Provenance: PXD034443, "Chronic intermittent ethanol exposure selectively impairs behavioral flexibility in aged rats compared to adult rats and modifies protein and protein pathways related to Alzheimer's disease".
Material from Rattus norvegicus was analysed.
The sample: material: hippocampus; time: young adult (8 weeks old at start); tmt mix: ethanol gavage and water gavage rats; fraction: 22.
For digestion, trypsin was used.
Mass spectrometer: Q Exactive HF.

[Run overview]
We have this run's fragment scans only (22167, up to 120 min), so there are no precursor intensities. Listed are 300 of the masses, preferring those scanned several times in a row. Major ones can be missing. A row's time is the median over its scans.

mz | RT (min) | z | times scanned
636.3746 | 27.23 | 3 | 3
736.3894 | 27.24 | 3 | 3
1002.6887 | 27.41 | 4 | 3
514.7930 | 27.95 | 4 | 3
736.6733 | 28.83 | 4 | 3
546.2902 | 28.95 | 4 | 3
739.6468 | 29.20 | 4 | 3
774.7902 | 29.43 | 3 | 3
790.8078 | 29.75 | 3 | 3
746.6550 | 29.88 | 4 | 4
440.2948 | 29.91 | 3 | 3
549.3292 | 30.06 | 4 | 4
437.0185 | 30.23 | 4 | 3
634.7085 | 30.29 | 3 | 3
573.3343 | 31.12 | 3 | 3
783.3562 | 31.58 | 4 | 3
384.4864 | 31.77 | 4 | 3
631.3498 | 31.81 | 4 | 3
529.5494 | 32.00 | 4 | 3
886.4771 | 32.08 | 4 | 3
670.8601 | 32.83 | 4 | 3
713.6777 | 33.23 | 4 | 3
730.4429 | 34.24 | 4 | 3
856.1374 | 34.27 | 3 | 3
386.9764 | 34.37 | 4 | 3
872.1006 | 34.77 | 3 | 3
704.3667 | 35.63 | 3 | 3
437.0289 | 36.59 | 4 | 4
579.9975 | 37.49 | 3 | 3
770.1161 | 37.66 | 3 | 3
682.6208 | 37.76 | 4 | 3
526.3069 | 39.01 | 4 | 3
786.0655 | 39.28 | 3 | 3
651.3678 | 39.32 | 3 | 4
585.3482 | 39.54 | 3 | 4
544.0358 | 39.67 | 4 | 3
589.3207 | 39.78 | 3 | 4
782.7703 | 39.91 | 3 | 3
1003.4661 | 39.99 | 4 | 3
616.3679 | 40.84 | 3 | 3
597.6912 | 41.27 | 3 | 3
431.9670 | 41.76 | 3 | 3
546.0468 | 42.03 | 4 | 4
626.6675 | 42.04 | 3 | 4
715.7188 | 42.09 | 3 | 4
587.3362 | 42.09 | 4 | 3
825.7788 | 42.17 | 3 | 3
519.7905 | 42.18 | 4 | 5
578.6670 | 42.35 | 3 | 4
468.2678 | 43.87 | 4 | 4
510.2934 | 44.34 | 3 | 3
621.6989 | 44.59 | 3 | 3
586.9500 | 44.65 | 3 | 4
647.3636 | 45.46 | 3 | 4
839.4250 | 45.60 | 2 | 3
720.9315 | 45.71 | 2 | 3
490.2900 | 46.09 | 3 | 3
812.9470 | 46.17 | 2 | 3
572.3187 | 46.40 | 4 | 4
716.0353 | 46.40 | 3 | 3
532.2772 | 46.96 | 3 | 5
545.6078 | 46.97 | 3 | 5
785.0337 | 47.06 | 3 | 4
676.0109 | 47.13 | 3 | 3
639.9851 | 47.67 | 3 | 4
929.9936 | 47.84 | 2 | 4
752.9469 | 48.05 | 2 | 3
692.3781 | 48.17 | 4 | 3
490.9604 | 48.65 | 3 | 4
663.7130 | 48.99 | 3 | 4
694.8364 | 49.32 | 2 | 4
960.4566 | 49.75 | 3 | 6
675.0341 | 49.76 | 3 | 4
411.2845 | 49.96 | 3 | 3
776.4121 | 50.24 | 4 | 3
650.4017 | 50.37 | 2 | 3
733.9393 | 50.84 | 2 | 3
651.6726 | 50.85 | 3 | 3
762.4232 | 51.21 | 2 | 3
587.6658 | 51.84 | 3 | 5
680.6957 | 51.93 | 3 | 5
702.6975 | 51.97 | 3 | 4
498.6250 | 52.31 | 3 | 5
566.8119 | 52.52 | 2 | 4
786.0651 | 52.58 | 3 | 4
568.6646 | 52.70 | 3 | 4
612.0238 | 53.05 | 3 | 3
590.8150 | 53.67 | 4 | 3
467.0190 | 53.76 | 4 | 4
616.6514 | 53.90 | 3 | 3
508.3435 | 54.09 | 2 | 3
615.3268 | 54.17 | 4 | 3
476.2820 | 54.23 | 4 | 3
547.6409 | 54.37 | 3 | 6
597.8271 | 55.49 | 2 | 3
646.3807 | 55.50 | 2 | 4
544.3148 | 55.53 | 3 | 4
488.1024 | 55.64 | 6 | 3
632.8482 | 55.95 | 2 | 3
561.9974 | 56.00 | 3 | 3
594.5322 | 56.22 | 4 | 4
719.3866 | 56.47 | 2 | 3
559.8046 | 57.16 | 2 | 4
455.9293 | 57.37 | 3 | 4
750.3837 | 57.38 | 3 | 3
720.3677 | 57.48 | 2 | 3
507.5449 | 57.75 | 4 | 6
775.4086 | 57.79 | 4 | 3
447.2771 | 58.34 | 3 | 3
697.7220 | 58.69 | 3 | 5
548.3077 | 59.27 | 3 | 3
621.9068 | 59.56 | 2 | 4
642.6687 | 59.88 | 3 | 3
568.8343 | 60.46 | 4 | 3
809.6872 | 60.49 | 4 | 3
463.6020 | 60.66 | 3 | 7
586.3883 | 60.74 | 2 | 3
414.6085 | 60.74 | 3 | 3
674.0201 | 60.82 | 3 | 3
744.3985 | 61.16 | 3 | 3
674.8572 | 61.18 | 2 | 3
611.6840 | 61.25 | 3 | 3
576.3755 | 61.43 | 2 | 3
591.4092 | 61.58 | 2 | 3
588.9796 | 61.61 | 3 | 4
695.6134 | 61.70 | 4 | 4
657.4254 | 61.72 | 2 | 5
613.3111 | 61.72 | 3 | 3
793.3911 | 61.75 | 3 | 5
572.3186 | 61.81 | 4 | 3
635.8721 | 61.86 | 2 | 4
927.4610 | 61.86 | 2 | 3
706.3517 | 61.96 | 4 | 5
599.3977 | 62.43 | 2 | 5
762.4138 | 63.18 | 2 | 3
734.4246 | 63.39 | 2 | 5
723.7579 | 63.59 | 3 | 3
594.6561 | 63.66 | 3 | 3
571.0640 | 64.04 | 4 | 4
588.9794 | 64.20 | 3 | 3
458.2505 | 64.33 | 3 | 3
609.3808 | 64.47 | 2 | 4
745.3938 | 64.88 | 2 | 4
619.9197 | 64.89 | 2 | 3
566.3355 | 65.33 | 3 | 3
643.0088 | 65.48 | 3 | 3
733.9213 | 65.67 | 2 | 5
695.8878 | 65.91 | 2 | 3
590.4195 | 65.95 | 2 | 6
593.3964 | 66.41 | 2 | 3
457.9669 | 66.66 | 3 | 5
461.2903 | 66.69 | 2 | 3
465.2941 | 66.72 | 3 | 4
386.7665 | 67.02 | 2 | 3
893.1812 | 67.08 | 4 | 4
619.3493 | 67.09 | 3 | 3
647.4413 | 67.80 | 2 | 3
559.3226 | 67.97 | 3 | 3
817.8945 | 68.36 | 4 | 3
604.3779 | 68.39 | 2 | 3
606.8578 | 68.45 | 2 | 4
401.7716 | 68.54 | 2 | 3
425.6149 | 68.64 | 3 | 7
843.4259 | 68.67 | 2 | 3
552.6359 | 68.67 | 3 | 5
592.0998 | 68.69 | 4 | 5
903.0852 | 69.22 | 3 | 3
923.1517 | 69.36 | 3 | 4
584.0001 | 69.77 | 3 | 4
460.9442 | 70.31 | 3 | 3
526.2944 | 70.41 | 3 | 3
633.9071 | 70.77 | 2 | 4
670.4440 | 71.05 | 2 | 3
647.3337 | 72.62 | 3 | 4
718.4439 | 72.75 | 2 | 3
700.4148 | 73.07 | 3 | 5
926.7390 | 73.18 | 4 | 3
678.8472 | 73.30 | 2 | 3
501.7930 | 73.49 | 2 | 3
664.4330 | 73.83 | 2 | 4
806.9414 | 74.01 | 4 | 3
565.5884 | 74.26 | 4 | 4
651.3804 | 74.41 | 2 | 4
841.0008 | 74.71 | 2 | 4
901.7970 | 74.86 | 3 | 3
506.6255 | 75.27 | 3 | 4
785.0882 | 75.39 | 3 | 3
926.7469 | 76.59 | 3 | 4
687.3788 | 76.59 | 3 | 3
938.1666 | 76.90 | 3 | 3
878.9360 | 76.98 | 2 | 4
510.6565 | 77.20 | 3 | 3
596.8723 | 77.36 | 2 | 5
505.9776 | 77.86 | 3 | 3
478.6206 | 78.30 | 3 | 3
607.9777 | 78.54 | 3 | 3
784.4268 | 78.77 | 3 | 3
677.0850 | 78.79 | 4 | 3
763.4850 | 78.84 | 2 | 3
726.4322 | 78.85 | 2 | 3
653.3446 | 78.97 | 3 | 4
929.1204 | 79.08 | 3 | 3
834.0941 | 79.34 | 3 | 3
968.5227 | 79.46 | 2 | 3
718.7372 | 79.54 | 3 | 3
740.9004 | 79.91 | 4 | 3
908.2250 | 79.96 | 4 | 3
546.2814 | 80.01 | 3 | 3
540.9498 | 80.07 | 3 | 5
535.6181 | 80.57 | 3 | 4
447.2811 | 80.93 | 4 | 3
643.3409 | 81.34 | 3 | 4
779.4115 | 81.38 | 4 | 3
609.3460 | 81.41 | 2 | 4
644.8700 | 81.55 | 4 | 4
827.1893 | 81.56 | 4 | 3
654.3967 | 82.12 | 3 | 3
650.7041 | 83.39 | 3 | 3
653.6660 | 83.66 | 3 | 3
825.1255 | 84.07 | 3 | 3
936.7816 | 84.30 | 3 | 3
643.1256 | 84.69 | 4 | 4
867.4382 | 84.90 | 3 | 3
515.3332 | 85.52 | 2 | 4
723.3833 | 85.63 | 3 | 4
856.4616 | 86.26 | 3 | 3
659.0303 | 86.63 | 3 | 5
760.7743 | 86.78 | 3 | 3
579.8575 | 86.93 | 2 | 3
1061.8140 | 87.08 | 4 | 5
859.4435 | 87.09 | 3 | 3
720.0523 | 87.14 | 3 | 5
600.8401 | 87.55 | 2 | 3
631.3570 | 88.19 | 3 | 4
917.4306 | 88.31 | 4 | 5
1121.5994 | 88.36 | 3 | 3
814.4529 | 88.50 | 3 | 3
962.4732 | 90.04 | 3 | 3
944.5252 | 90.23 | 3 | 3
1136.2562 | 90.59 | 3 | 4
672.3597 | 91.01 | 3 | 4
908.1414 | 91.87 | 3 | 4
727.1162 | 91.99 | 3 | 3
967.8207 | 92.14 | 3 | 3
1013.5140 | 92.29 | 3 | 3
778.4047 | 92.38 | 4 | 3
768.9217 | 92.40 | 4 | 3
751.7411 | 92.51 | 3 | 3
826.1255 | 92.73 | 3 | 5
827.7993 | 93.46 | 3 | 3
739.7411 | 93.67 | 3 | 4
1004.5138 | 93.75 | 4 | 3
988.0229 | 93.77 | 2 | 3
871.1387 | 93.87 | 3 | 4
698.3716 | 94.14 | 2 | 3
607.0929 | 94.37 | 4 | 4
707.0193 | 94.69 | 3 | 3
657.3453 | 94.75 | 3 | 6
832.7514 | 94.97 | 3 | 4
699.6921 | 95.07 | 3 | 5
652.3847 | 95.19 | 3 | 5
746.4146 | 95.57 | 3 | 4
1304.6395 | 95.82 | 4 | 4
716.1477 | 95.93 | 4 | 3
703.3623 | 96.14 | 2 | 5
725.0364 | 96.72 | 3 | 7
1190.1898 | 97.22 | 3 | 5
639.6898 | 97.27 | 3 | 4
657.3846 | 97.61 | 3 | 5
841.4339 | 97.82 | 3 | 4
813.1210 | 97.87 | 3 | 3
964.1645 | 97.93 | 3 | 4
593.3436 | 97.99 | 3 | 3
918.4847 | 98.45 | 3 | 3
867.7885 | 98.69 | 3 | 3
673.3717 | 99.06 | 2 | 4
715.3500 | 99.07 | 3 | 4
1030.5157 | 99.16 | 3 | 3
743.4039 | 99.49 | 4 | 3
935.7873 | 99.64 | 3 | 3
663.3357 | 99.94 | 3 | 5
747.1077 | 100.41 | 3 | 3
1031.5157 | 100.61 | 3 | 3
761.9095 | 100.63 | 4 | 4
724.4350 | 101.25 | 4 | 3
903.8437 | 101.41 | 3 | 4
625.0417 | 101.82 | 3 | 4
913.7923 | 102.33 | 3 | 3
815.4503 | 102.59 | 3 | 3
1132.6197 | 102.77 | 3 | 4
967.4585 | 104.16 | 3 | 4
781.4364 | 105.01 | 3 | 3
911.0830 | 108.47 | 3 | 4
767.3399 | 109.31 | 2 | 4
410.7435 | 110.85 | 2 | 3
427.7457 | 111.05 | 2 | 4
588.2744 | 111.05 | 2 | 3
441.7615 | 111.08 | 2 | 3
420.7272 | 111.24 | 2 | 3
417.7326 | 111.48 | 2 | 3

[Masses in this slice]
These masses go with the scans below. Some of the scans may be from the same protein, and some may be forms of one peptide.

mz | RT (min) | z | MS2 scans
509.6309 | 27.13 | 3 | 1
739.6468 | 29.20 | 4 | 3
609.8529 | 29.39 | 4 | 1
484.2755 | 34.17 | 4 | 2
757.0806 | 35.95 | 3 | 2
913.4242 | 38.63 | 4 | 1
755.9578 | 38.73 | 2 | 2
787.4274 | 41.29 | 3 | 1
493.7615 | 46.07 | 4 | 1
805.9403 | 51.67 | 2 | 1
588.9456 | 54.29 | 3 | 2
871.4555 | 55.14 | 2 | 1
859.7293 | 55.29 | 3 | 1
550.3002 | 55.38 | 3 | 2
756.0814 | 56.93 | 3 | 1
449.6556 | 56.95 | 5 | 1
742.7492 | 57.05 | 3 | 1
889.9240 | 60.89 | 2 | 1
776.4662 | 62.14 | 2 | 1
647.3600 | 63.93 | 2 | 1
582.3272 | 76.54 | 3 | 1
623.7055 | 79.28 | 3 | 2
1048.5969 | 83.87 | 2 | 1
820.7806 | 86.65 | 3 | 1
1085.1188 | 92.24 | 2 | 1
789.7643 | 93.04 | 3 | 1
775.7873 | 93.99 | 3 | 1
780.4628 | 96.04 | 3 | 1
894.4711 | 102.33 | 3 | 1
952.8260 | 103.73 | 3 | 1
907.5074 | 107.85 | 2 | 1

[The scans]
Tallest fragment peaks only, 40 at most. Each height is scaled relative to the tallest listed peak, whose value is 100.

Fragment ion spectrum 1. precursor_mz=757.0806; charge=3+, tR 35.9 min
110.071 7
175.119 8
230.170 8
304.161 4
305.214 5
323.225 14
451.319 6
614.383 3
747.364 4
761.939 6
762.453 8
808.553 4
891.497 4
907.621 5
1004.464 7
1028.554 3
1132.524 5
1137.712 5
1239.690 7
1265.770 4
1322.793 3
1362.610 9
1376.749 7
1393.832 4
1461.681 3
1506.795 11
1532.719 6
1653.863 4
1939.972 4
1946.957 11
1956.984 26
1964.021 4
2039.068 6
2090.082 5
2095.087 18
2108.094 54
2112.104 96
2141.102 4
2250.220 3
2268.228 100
Peak assignments: 175.119 [y1] | 304.161 [y2] | 305.214 [whole tag] | 747.364 [y6] | 761.939 [b9++] | 808.553 [b2] | 907.621 [b3] | 1004.464 [y9] | 1132.524 [y10] | 1137.712 [b5] | 1265.770 [b6] | 1322.793 [b7] | 1362.610 [y12] | 1393.832 [b8] | 1461.681 [y13] | 1532.719 [y14]
Putative peptide: (+304.21)-K(+304.21)AVTEQGAELSNEER (confidence 0.99)

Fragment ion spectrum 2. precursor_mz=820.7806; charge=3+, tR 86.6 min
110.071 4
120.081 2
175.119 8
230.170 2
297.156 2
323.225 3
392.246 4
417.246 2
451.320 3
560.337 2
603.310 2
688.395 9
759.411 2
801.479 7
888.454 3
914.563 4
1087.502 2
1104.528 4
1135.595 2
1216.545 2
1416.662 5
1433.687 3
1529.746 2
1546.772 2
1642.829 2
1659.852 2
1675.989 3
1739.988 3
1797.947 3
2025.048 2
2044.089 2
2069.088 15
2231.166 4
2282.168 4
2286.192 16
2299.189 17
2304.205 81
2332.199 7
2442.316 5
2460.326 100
Peak assignments: 175.119 [y1] | 297.156 [PAQ internal] | 392.246 [b1] | 417.246 [y3] | 560.337 [b3] | 603.310 [y5] | 688.395 [b4] | 759.411 [y6] | 801.479 [b5] | 888.454 [y7] | 914.563 [b6] | 1087.502 [y9-NH3] | 1104.528 [y9] | 1216.545 [y10-NH3] | 1416.662 [y12-NH3] | 1433.687 [y12] | 1529.746 [y13-NH3] | 1546.772 [y13] | 1642.829 [y14-NH3] | 1659.852 [y14] | 2044.089 [b16] | 2069.088 [y18] | 2460.326 [precursor]
Putative peptide: (+304.21)-SPAQILISLESEERGELER (confidence 0.99)

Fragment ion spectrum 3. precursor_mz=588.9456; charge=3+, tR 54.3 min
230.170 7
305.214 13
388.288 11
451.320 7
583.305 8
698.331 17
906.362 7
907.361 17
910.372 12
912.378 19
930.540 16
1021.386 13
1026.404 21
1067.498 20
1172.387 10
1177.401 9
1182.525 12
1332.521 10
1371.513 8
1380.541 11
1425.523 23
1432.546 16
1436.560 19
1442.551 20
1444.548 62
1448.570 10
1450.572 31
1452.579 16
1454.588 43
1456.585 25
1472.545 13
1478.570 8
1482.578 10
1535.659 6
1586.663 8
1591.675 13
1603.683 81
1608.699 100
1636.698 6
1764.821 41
Peak assignments: -
Putative peptide: unidentified

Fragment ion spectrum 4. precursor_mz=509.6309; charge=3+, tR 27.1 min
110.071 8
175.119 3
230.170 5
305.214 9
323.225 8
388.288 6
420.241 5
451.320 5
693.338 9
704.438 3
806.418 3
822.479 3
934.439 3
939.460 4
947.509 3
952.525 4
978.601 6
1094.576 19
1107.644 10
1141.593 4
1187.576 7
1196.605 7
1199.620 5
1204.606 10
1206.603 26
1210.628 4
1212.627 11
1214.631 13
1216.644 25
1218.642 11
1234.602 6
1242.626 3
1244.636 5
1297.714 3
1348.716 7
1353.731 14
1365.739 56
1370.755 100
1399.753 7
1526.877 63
Peak assignments: 305.214 [whole tag] | 420.241 [b1] | 451.320 [y1] | 693.338 [b4] | 704.438 [y3-NH3] | 806.418 [b5] | 978.601 [y6] | 1107.644 [y7] | 1526.877 [precursor]
Putative peptide: (+304.21)-DESGLNRK(+304.21) (confidence 0.90)

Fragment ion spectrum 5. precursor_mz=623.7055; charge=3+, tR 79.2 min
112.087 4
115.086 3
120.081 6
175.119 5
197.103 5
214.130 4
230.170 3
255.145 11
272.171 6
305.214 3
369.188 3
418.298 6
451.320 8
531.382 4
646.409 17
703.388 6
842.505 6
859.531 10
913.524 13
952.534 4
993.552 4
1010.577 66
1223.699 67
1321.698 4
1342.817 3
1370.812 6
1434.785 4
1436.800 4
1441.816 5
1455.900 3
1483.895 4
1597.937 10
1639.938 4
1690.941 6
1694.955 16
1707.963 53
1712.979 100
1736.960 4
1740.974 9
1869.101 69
Peak assignments: 112.087 [Imm-R-NH3] | 120.081 [Imm-F] | 175.119 [y1] | 214.130 [GR internal] | 255.145 [y2-NH3] | 272.171 [y2] | 305.214 [whole tag] | 369.188 [y3-NH3] | 418.298 [b1] | 531.382 [b2] | 646.409 [b3] | 703.388 [y6] | 842.505 [b5-NH3] | 859.531 [b5] | 913.524 [y8] | 993.552 [y9-NH3] | 1010.577 [y9] | 1223.699 [y11] | 1321.698 [y12-NH3] | 1342.817 [a10] | 1370.812 [b10] | 1434.785 [y13-NH3] | 1455.900 [a11] | 1483.895 [b11] | 1597.937 [b12] | 1869.101 [precursor]
Putative peptide: (+304.21)-LLN(+0.98)GRPPLGFLNPR (confidence 0.99)

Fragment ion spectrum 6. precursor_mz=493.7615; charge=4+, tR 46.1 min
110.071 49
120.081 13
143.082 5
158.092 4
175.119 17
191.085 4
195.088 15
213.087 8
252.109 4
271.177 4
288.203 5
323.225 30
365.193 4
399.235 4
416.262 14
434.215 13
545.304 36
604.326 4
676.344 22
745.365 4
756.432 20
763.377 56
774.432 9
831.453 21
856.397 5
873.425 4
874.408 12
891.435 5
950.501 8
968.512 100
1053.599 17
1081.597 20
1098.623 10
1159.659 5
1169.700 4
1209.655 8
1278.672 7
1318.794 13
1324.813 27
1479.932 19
Peak assignments: 110.071 [Imm-H] | 158.092 [y1-NH3] | 175.119 [y1] | 213.087 [PD internal] | 271.177 [y2-NH3] | 288.203 [y2] | 399.235 [y3-NH3] | 416.262 [y3] | 545.304 [y4] | 676.344 [y5] | 745.365 [y6-H2O] | 756.432 [b5] | 763.377 [y6] | 873.425 [y7-H2O] | 874.408 [y7-NH3] | 891.435 [y7] | 950.501 [b7-H2O] | 968.512 [b7] | 1053.599 [a8] | 1081.597 [b8] | 1209.655 [b9] | 1278.672 [b10-H2O]
Putative peptide: (+304.21)-HGGLSPDLQSMEQIR (confidence 0.99)

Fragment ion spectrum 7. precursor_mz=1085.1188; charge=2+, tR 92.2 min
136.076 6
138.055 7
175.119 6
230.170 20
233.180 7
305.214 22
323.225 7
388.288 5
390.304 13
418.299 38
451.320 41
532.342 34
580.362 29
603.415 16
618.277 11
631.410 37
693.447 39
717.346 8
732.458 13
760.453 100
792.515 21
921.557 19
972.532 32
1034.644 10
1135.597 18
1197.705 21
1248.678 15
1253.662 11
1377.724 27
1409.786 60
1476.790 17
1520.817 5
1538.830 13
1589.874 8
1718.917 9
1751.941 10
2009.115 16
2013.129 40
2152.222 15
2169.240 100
Peak assignments: 136.076 [Imm-Y] | 305.214 [whole tag] | 390.304 [a1] | 418.299 [b1] | 451.320 [y1] | 532.342 [b2] | 580.362 [y2] | 603.415 [a3] | 618.277 [PDYLE internal] | 631.410 [b3] | 693.447 [y3] | 717.346 [PDYLEV internal] | 732.458 [a4] | 760.453 [b4] | 792.515 [y4] | 921.557 [y5] | 972.532 [b6] | 1034.644 [y6] | 1135.597 [b7] | 1197.705 [y7] | 1248.678 [b8] | 1377.724 [b9] | 1409.786 [y9] | 1476.790 [b10] | 1520.817 [y10-H2O] | 1538.830 [y10] | 1589.874 [b11] | 1718.917 [b12] | 1751.941 [y12] | 2169.240 [precursor]
Putative peptide: (+304.21)-LNVEPDYLEVLEK(+304.21) (confidence 0.99)

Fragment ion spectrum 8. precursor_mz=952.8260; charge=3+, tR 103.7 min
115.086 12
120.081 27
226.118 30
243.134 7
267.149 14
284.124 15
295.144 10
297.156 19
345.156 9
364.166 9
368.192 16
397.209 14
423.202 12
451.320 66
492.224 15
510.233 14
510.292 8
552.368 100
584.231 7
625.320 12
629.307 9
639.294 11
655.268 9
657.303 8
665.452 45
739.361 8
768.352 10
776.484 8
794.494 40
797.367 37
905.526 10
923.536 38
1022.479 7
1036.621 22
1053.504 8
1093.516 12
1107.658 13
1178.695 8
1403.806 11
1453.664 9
Peak assignments: 120.081 [Imm-F] | 226.118 [PQ internal] | 243.134 [LE internal] | 267.149 [a2] | 284.124 [PDA internal] | 295.144 [b2] | 297.156 [PQA internal] | 368.192 [PQAA internal] | 397.209 [PDAL internal] | 423.202 [b3] | 451.320 [y1] | 492.224 [b4-H2O] | 510.233 [b4] | 510.292 [PDALI internal] | 552.368 [y2] | 625.320 [PDALID internal] | 629.307 [a5] | 639.294 [b5-H2O] | 657.303 [b5] | 665.452 [y3] | 776.484 [y4-H2O] | 794.494 [y4] | 905.526 [y5-H2O] | 923.536 [y5] | 1036.621 [y6] | 1053.504 [b9] | 1107.658 [y7] | 1178.695 [y8] | 1403.806 [y10] | 1453.664 [b13]
Putative peptide: FFQSFPDALIDGDPQAALEELTK(+304.21) (confidence 0.99)

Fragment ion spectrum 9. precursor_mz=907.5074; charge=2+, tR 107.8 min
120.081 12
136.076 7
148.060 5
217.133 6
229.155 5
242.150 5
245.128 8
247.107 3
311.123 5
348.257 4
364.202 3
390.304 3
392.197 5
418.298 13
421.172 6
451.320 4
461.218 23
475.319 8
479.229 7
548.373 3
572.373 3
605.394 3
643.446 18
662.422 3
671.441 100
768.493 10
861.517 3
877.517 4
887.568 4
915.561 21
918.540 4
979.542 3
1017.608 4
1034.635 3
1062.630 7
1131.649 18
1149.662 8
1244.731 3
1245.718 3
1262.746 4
Peak assignments: 120.081 [Imm-F] | 136.076 [Imm-Y] | 148.060 [y1] | 217.133 [PF-CO internal] | 242.150 [LQ internal] | 245.128 [PF internal] | 311.123 [y2] | 390.304 [a1] | 392.197 [PFF internal] | 418.298 [b1] | 421.172 [y3-H2O] | 475.319 [b2] | 479.229 [PFFS internal] | 572.373 [b3] | 643.446 [a4] | 671.441 [b4] | 768.493 [b5] | 887.568 [a6] | 915.561 [b6] | 1034.635 [a7] | 1062.630 [b7] | 1131.649 [b8-H2O] | 1149.662 [b8] | 1244.731 [b9-H2O] | 1262.746 [b9]
Putative peptide: (+304.21)-LGPVPFFSLLQYE (confidence 0.99)

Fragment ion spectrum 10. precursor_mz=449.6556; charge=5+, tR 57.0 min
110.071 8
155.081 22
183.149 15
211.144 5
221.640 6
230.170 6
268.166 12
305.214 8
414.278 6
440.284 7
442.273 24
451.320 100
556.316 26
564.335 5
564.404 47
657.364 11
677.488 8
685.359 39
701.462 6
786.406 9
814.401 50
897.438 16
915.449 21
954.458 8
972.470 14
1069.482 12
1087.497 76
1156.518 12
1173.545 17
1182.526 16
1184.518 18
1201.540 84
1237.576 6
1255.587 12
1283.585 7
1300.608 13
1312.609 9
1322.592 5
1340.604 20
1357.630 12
Peak assignments: 110.071 [Imm-H] | 155.081 [GP internal] | 183.149 [PL-CO internal] | 211.144 [PL internal] | 221.640 [b1++] | 268.166 [GPL internal] | 305.214 [whole tag] | 414.278 [a1] | 442.273 [b1] | 451.320 [y1] | 556.316 [b2] | 564.404 [y2] | 657.364 [a3] | 677.488 [y3] | 685.359 [b3] | 786.406 [a4] | 814.401 [b4] | 897.438 [b5-H2O] | 915.449 [b5] | 954.458 [b6-H2O] | 972.470 [b6] | 1069.482 [b7-H2O] | 1087.497 [b7] | 1173.545 [a8] | 1184.518 [b8-NH3] | 1201.540 [b8] | 1283.585 [b9-NH3] | 1300.608 [b9] | 1340.604 [b10-NH3] | 1357.630 [b10]
Putative peptide: (+304.21)-HNEETGDNVGPLIIK(+304.21) (confidence 0.99)

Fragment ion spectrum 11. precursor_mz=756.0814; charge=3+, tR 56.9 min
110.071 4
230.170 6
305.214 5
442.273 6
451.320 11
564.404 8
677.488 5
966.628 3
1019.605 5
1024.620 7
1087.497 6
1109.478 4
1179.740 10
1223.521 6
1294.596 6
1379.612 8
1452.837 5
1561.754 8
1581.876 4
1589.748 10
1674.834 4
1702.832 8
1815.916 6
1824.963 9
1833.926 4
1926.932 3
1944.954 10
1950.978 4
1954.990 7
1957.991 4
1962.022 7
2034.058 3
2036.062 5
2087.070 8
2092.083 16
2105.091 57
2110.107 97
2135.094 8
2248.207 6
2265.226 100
Against scan 10, the neutral mass is about 21.98 Da heavier. Recurring here: scan 10's b1, y1, y2 and y3. Moved by the same mass: scan 10's b7 to 1109.478, b8 to 1223.521, b10 to 1379.612.
Peak assignments: 110.071 [Imm-H] | 305.214 [whole tag] | 442.273 [b1] | 451.320 [y1] | 564.404 [y2] | 677.488 [y3] | 1109.478 [b7] | 1223.521 [b8] | 1379.612 [b10] | 1452.837 [y11] | 1561.754 [a12] | 1581.876 [y12] | 1589.748 [b12] | 1674.834 [a13] | 1702.832 [b13] | 1815.916 [b14] | 1824.963 [y14]
Putative peptide: (+304.21)-HNEETGDNVGPLIIK(+304.21) with a sodium ion in place of a proton (+21.982 Da) (unlocalised) (confidence 0.90)

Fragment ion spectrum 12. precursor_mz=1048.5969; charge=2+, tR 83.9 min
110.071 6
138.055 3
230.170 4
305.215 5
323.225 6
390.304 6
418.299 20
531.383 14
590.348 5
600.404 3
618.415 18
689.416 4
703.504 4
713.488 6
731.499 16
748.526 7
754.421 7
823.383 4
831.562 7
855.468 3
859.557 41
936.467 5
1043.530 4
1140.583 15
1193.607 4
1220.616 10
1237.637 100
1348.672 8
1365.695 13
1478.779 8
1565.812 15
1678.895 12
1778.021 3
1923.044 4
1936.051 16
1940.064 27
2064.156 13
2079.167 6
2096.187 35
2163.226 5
Peak assignments: 305.215 [whole tag] | 390.304 [a1] | 418.299 [b1] | 531.383 [b2] | 600.404 [b3-H2O] | 618.415 [b3] | 703.504 [a4] | 713.488 [b4-H2O] | 731.499 [b4] | 754.421 [y7] | 831.562 [a5] | 855.468 [y8] | 859.557 [b5] | 1043.530 [y10] | 1140.583 [y11] | 1220.616 [y12-NH3] | 1237.637 [y12] | 1348.672 [y13-NH3] | 1365.695 [y13] | 1478.779 [y14] | 1565.812 [y15] | 1678.895 [y16] | 2096.187 [precursor]
Putative peptide: (+304.21)-LLSLQPPGMTPVSQAPR (confidence 0.99)

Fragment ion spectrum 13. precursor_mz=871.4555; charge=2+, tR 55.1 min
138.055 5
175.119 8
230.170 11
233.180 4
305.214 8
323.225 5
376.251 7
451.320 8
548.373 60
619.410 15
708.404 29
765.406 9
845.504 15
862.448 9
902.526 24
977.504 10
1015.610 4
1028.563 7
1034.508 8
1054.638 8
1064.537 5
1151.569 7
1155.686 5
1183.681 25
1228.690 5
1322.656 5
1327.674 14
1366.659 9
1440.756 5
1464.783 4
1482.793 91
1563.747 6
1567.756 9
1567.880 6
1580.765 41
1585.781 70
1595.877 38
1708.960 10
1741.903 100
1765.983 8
Peak assignments: 175.119 [y1] | 305.214 [whole tag] | 376.251 [b1] | 708.404 [y6] | 765.406 [b5] | 977.504 [y9] | 1034.508 [b8] | 1064.537 [y10] | 1151.569 [y11] | 1366.659 [y13] | 1741.903 [precursor]
Putative peptide: (+304.21)-ASQSSPGDFSISVR (confidence 0.90)

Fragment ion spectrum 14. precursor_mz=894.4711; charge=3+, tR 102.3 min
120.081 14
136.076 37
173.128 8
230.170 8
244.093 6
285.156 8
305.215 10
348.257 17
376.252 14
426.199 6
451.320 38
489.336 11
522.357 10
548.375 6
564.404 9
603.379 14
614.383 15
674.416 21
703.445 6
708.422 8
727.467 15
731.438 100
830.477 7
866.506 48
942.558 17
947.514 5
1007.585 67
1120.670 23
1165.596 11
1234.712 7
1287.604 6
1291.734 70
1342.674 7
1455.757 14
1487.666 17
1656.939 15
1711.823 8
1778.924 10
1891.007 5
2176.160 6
Peak assignments: -
Putative peptide: none found

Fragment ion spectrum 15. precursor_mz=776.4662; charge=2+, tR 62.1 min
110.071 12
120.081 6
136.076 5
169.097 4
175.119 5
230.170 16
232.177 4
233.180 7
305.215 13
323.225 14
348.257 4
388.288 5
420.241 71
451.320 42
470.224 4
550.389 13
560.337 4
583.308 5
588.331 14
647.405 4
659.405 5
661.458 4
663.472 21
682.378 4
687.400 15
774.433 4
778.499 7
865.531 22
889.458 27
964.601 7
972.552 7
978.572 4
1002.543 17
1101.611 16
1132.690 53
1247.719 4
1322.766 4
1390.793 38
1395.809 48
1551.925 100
Peak assignments: 169.097 [PA internal] | 305.215 [whole tag] | 420.241 [b1] | 451.320 [y1] | 470.224 [PAVSD internal] | 550.389 [y2] | 560.337 [a3] | 583.308 [PAVSDL internal] | 588.331 [b3] | 659.405 [a4] | 663.472 [y3] | 687.400 [b4] | 774.433 [b5] | 778.499 [y4] | 865.531 [y5] | 889.458 [b6] | 964.601 [y6] | 1002.543 [b7] | 1101.611 [b8] | 1132.690 [y8] | 1551.925 [precursor]
Putative peptide: (+304.21)-DPAVSDLVK(+304.21) (confidence 0.99)

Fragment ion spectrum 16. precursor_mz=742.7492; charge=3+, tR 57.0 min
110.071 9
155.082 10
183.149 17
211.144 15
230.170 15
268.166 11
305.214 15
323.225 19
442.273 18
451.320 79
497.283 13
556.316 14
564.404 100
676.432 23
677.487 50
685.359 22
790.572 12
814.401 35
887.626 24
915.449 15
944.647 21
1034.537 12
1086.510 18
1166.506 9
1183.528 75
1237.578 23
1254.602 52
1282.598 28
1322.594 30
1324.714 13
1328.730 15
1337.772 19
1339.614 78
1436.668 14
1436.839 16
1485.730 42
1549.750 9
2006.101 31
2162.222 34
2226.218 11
Relative to scan 10, this peptide measures about 18.02 Da lighter. Shared peaks include that scan's b1, b2, b3, b4, b5, y1, y2 and y3. Shifted by that mass: that scan's b8 to 1183.528, b9 to 1282.598, b10 to 1339.614.
Peak assignments: 110.071 [Imm-H] | 155.082 [GP internal] | 183.149 [PL-CO internal] | 211.144 [PL internal] | 268.166 [GPL internal] | 305.214 [whole tag] | 442.273 [b1] | 451.320 [y1] | 556.316 [b2] | 564.404 [y2] | 677.487 [y3] | 685.359 [b3] | 790.572 [y4] | 814.401 [b4] | 887.626 [y5] | 915.449 [b5] | 944.647 [y6] | 1166.506 [b8-NH3] | 1183.528 [b8] | 1254.602 [a9] | 1282.598 [b9] | 1322.594 [b10-NH3] | 1339.614 [b10] | 1436.668 [b11] | 1549.750 [b12]
Putative peptide: (+304.21)-HNEETGD(-18.01)NVGPLIIK(+304.21) (confidence 0.75); alternatively (+304.21)-HNEET(-18.01)GDNVGPLIIK(+304.21) (confidence 0.10)

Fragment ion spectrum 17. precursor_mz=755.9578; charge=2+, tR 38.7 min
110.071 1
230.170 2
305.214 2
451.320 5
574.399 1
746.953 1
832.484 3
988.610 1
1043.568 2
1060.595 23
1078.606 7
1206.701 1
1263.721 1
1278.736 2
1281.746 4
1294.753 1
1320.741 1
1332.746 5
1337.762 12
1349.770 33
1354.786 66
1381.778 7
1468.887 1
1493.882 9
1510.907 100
Peak assignments: 305.214 [whole tag] | 451.320 [y1] | 574.399 [b2] | 746.953 [precursor-H2O++] | 832.484 [b4] | 1043.568 [b6-NH3] | 1060.595 [b6] | 1510.907 [precursor]
Putative peptide: (+304.21)-IREEIDK(+304.21) (confidence 0.70); alternatively (+304.21)-LREEVEK(+304.21) (confidence 0.15)

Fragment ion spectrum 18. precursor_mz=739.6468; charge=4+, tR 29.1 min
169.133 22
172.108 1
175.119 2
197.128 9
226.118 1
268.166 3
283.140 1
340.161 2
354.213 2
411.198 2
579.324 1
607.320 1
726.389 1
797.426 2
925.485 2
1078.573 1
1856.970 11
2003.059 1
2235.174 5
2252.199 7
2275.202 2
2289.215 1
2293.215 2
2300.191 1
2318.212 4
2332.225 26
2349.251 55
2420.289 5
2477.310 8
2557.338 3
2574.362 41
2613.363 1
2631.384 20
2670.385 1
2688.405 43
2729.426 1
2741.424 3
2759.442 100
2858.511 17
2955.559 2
Peak assignments: -
Putative peptide: not identified

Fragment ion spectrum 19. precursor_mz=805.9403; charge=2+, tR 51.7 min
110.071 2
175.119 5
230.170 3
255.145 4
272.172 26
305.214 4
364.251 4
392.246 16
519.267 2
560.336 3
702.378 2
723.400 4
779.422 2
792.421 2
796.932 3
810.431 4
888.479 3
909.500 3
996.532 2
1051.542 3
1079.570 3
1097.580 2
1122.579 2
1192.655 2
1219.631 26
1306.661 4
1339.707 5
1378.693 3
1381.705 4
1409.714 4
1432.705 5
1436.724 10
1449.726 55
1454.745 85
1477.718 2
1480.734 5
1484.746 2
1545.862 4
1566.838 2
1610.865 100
Peak assignments: 175.119 [y1] | 255.145 [y2-NH3] | 272.172 [y2] | 305.214 [whole tag] | 364.251 [a1] | 392.246 [b1] | 560.336 [b3] | 702.378 [y6] | 723.400 [b4] | 792.421 [b5-H2O] | 796.932 [precursor-H2O++] | 810.431 [b5] | 888.479 [y8] | 909.500 [b6] | 996.532 [b7] | 1051.542 [y9] | 1079.570 [b8-H2O] | 1097.580 [b8] | 1122.579 [y10] | 1192.655 [b9-H2O] | 1219.631 [y11] | 1339.707 [b10] | 1610.865 [precursor]
Putative peptide: (+304.21)-SPAYSVSTIEPR (confidence 0.99)

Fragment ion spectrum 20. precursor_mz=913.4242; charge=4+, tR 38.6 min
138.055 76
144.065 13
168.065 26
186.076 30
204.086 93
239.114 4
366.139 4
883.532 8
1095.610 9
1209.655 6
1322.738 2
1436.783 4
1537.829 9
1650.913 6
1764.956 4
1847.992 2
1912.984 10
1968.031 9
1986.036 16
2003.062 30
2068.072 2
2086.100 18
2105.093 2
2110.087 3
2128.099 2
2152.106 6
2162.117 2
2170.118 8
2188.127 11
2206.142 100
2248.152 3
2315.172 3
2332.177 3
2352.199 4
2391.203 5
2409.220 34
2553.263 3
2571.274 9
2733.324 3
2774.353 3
Peak assignments: -
Putative peptide: no reliable match

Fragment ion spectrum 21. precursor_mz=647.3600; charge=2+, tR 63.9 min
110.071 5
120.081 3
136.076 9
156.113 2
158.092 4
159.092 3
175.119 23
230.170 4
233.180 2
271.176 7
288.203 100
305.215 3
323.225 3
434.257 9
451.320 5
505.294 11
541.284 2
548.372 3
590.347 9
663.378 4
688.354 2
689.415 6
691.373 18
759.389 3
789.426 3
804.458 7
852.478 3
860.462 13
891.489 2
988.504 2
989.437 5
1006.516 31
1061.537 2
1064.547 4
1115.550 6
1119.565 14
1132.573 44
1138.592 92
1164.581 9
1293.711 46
Peak assignments: 158.092 [y1-NH3] | 159.092 [Imm-W] | 175.119 [y1] | 271.176 [y2-NH3] | 288.203 [y2] | 305.215 [whole tag] | 434.257 [b1] | 505.294 [b2] | 663.378 [a3] | 691.373 [b3] | 789.426 [y6] | 804.458 [b4] | 860.462 [y7] | 891.489 [b5] | 988.504 [b6-H2O] | 1006.516 [b6] | 1293.711 [precursor]
Putative peptide: (+304.21)-EAWISDIR (confidence 0.99)

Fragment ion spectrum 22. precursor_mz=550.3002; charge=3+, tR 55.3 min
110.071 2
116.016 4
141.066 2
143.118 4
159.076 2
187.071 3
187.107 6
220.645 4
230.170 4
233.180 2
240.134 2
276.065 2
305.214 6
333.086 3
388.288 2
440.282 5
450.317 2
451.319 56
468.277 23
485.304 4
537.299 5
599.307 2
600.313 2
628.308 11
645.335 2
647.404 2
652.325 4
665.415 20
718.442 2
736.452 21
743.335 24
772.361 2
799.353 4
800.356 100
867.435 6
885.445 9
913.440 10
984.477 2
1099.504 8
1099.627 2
Peak assignments: 159.076 [AD-CO internal] | 187.071 [AD internal] | 276.065 [C(+57.02)D internal] | 305.214 [whole tag] | 333.086 [C(+57.02)DG internal] | 440.282 [a1] | 451.319 [y1] | 468.277 [b1] | 600.313 [a2] | 628.308 [b2] | 647.404 [y3-H2O] | 665.415 [y3] | 718.442 [y4-H2O] | 736.452 [y4] | 743.335 [b3] | 772.361 [a4] | 800.356 [b4] | 885.445 [a5] | 913.440 [b5] | 984.477 [b6] | 1099.504 [b7]
Putative peptide: (+304.21)-YC(+57.02)DGIADVK(+304.21) (confidence 0.99)

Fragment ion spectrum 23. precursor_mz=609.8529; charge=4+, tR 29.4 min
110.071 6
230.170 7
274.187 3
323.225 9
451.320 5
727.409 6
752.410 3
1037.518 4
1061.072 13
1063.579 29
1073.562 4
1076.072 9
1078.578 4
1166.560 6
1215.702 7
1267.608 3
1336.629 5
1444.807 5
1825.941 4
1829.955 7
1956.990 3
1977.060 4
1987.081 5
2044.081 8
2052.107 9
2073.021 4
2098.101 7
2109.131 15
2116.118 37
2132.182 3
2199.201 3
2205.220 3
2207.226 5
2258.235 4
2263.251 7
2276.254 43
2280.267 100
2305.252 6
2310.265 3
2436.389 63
Peak assignments: -
Putative peptide: not identified

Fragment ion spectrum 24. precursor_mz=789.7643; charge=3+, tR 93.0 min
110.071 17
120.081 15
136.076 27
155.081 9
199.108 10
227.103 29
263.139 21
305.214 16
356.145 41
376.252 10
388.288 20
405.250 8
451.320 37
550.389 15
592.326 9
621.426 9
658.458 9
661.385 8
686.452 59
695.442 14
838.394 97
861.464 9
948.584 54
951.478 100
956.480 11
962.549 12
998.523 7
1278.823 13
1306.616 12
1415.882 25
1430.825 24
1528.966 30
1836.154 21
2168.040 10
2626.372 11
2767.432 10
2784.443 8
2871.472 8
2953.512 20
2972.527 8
Peak assignments: 120.081 [Imm-F] | 263.139 [y2] | 305.214 [whole tag] | 356.145 [PEE internal] | 376.252 [b1] | 592.326 [b3] | 686.452 [PGVK(+304.21) internal] | 695.442 [y3] | 838.394 [b5] | 948.584 [y6] | 951.478 [b6] | 1306.616 [b9]
Putative peptide: (+304.21)-ADTMDLPEELPGVK(+304.21)PF (confidence 0.99)

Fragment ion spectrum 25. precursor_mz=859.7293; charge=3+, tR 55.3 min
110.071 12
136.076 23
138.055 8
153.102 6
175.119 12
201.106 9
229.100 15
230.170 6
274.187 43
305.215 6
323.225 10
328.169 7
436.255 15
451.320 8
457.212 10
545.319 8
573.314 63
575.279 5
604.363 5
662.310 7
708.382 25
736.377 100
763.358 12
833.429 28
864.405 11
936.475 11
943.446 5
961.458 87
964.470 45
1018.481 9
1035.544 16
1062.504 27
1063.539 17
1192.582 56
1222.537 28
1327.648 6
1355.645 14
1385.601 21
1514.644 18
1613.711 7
Peak assignments: 110.071 [Imm-H] | 136.076 [Imm-Y] | 175.119 [y1] | 201.106 [PM-CO internal] | 229.100 [PM internal] | 274.187 [y2] | 305.215 [whole tag] | 328.169 [PMV internal] | 436.255 [b1] | 457.212 [PMVE internal] | 545.319 [a2] | 573.314 [b2] | 575.279 [y5] | 662.310 [y6] | 708.382 [a3] | 736.377 [b3] | 763.358 [y7] | 833.429 [b4] | 864.405 [y8] | 936.475 [a5] | 943.446 [y9-H2O] | 961.458 [y9] | 964.470 [b5] | 1035.544 [a6] | 1062.504 [y10] | 1063.539 [b6] | 1192.582 [b7] | 1222.537 [y11] | 1327.648 [a8] | 1355.645 [b8] | 1385.601 [y12] | 1514.644 [y13] | 1613.711 [y14]
Putative peptide: (+304.21)-MHYPMVEYC(+57.02)TPTTSGEDVR (confidence 0.99)

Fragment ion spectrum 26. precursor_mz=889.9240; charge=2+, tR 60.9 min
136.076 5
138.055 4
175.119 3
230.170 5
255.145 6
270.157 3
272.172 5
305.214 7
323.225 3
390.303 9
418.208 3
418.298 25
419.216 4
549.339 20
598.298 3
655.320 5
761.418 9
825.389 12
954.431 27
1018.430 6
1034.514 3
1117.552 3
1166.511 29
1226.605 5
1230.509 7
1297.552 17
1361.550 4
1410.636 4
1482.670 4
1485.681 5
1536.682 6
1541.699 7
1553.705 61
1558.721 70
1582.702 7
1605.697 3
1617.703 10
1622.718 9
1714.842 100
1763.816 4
Peak assignments: 136.076 [Imm-Y] | 175.119 [y1] | 255.145 [y2-NH3] | 272.172 [y2] | 305.214 [whole tag] | 390.303 [a1] | 418.208 [y3-NH3] | 418.298 [b1] | 549.339 [b2] | 598.298 [y4] | 761.418 [b4] | 825.389 [y7-CH4SO] | 954.431 [y8-CH4SO] | 1018.430 [y8] | 1034.514 [b7] | 1117.552 [b8-CH4SO] | 1166.511 [y10-CH4SO] | 1230.509 [y10] | 1297.552 [y11-CH4SO] | 1361.550 [y11]
Putative peptide: (+304.21)-LMPDEGSM(+15.99)YYPR (confidence 0.99)

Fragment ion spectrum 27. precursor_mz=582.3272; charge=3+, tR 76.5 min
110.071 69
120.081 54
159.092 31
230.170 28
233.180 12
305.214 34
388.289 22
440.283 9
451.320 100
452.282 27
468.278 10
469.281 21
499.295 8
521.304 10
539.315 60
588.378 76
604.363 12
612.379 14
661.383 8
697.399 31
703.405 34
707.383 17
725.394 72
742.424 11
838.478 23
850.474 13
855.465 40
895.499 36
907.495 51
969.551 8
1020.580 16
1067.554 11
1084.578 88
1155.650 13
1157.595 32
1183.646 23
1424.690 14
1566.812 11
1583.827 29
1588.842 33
Peak assignments: 110.071 [Imm-H] | 120.081 [Imm-F] | 159.092 [Imm-W] | 305.214 [whole tag] | 451.320 [y1] | 452.282 [b1] | 521.304 [b2-H2O] | 539.315 [b2] | 588.378 [y2] | 697.399 [a3] | 703.405 [y3] | 707.383 [b3-H2O] | 725.394 [b3] | 838.478 [b4] | 850.474 [y4] | 895.499 [b5] | 907.495 [y5] | 1020.580 [y6] | 1157.595 [b7]
Putative peptide: (+304.21)-FSWLGFDHK(+304.21) (confidence 0.99)

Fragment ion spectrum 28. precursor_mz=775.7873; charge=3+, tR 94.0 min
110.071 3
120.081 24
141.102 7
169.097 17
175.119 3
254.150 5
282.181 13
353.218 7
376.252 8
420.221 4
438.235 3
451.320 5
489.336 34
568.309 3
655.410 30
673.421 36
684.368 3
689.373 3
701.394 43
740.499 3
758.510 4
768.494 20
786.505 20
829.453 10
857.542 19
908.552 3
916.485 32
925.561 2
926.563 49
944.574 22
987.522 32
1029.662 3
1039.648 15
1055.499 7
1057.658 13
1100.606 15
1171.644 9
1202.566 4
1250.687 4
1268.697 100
Peak assignments: 141.102 [PA-CO internal] | 169.097 [PA internal] | 175.119 [y1] | 282.181 [LPA internal] | 353.218 [PALA internal] | 376.252 [b1] | 420.221 [y4] | 489.336 [b2] | 568.309 [PALASQ internal] | 655.410 [b4-H2O] | 673.421 [b4] | 684.368 [y7-NH3] | 701.394 [y7] | 758.510 [a5] | 768.494 [b5-H2O] | 786.505 [b5] | 829.453 [y8] | 857.542 [b6] | 916.485 [y9] | 926.563 [b7-H2O] | 944.574 [b7] | 987.522 [y10] | 1029.662 [a8] | 1039.648 [b8-H2O] | 1057.658 [b8] | 1100.606 [y11] | 1171.644 [y12] | 1250.687 [y13-H2O] | 1268.697 [y13]
Putative peptide: (+304.21)-ALPSLASLPALASQPALASSR (confidence 0.99)

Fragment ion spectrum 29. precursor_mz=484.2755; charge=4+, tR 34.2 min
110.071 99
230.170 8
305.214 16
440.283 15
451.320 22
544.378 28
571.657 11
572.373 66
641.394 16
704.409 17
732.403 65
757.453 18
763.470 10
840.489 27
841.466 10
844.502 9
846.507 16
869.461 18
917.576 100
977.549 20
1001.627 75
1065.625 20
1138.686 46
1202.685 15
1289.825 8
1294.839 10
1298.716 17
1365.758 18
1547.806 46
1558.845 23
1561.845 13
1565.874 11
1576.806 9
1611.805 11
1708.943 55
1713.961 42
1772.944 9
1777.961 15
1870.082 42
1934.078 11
Peak assignments: -
Putative peptide: no peptide assigned

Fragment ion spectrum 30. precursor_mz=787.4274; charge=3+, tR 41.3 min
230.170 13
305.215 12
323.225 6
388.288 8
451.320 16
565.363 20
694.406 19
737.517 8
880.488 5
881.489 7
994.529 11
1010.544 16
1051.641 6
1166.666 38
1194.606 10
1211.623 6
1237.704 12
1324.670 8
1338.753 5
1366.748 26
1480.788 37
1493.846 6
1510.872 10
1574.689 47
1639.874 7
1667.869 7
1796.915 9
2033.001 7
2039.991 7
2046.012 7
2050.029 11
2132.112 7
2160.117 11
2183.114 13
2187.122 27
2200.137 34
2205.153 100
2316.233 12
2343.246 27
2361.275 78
Peak assignments: 305.215 [whole tag] | 451.320 [y1] | 565.363 [y2] | 694.406 [y3] | 737.517 [b1] | 880.488 [y4] | 994.529 [y5] | 1051.641 [b4] | 1166.666 [b5] | 1194.606 [y7] | 1237.704 [b6] | 1338.753 [a7] | 1366.748 [b7] | 1480.788 [b8]
Putative peptide: (+304.21)-K(+304.21)ANEDAENWENK(+304.21) (confidence 0.99)

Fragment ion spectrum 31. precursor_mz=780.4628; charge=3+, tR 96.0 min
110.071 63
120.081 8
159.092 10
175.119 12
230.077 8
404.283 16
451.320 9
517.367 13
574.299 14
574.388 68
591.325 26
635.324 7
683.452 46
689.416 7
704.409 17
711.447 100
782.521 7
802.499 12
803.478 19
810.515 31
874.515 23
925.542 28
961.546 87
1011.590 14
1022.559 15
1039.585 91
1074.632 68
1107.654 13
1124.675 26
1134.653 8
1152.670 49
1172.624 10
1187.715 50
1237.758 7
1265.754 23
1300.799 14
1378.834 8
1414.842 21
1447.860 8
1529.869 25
Peak assignments: 110.071 [Imm-H] | 120.081 [Imm-F] | 175.119 [y1] | 230.077 [N(+0.98)N internal] | 404.283 [b1] | 517.367 [b2] | 574.299 [y5-NH3] | 574.388 [b3] | 591.325 [y5] | 683.452 [a4] | 704.409 [y6] | 711.447 [b4] | 782.521 [a5] | 803.478 [y7] | 810.515 [b5] | 874.515 [y8] | 925.542 [b6] | 961.546 [y9] | 1011.590 [a7] | 1022.559 [b7-NH3] | 1039.585 [b7] | 1074.632 [y10] | 1124.675 [a8] | 1134.653 [b8-H2O] | 1152.670 [b8] | 1187.715 [y11] | 1237.758 [a9] | 1265.754 [b9] | 1300.799 [y12] | 1378.834 [b10] | 1414.842 [y13] | 1447.860 [b11-H2O] | 1529.869 [y14]
Putative peptide: (+304.21)-VLGHVN(+0.98)NILISAVLPTAFR (confidence 0.98)

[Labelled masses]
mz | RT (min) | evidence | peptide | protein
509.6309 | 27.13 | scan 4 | (+304.21)-DESGLNRK(+304.21) | Septin5 (or a close relative)
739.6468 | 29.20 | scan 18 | unlabelled | -
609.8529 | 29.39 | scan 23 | unlabelled | -
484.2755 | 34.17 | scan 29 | unlabelled | -
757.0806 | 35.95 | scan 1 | (+304.21)-K(+304.21)AVTEQGAELSNEER | Ywhaq
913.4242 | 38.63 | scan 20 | unlabelled | -
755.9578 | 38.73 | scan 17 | (+304.21)-IREEIDK(+304.21) (uncertain) | Septin5, if the peptide is right
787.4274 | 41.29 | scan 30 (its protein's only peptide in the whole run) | (+304.21)-K(+304.21)ANEDAENWENK(+304.21) | Tsga10 (rests on one peptide)
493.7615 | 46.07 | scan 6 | (+304.21)-HGGLSPDLQSMEQIR | Ppp1ca (or a close relative)
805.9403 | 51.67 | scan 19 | (+304.21)-SPAYSVSTIEPR | Slitrk5
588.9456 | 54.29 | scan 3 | unlabelled | -
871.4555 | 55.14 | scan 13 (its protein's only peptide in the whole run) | (+304.21)-ASQSSPGDFSISVR | Grap2 (rests on one peptide)
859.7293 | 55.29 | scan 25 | (+304.21)-MHYPMVEYC(+57.02)TPTTSGEDVR | Dmd
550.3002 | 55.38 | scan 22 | (+304.21)-YC(+57.02)DGIADVK(+304.21) | Sugt1
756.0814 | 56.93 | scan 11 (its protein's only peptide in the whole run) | (+304.21)-HNEETGDNVGPLIIK(+304.21) + a sodium ion in place of a proton (+21.982 Da) (site open) | Cisd1 (rests on one peptide)
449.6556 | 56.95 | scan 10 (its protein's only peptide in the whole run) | (+304.21)-HNEETGDNVGPLIIK(+304.21) | Cisd1 (rests on one peptide)
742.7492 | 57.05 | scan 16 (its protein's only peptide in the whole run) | (+304.21)-HNEETGD(-18.01)NVGPLIIK(+304.21) (site uncertain) | Cisd1 (rests on one peptide)
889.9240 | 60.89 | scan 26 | (+304.21)-LMPDEGSM(+15.99)YYPR | Gdap1
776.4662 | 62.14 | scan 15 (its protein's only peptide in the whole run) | (+304.21)-DPAVSDLVK(+304.21) | Creg2 (rests on one peptide)
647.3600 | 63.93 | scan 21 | (+304.21)-EAWISDIR | Coro7
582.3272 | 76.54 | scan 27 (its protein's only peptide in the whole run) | (+304.21)-FSWLGFDHK(+304.21) | Slc43a2 (rests on one peptide)
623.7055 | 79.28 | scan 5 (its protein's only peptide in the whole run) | (+304.21)-LLN(+0.98)GRPPLGFLNPR | Tpp1 (rests on one peptide)
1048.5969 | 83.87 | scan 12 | (+304.21)-LLSLQPPGMTPVSQAPR | Coro7
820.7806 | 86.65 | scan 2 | (+304.21)-SPAQILISLESEERGELER | Dmd
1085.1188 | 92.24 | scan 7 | (+304.21)-LNVEPDYLEVLEK(+304.21) | Slitrk5
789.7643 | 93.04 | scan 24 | (+304.21)-ADTMDLPEELPGVK(+304.21)PF | Mmut
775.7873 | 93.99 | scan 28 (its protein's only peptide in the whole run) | (+304.21)-ALPSLASLPALASQPALASSR | Tbc1d4 (rests on one peptide)
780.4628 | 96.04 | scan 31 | (+304.21)-VLGHVN(+0.98)NILISAVLPTAFR | Gdap1
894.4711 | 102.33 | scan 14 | unlabelled | -
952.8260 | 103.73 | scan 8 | FFQSFPDALIDGDPQAALEELTK(+304.21) | Sugt1
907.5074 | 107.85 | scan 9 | (+304.21)-LGPVPFFSLLQYE | Aprt

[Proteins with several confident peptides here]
- Scans 2 and 25: 2 peptides of Dystrophin (Dmd, P11530). These scans cover residues 3344-3362 and 3482-3500 of its 3677 residues.
- Scans 7 and 19: 2 peptides of SLIT and NTRK-like family, member 5 (Slitrk5, M0R9U3). These scans cover residues 830-841 and 939-951 of its 958 residues.
- Scans 8 and 22: 2 peptides of Protein SGT1 homolog (Sugt1, B0BN85). These scans cover residues 14-36 and 61-69 of its 336 residues.
- Scans 12 and 21: 2 peptides of Coronin-7 (Coro7, O35828). These scans cover residues 20-27 and 851-867 of its 922 residues.
- Scans 26 and 31: 2 peptides of Ganglioside-induced differentiation-associated protein 1 (Gdap1, D4A5X7). These scans cover residues 173-184 and 356-374 of its 422 residues.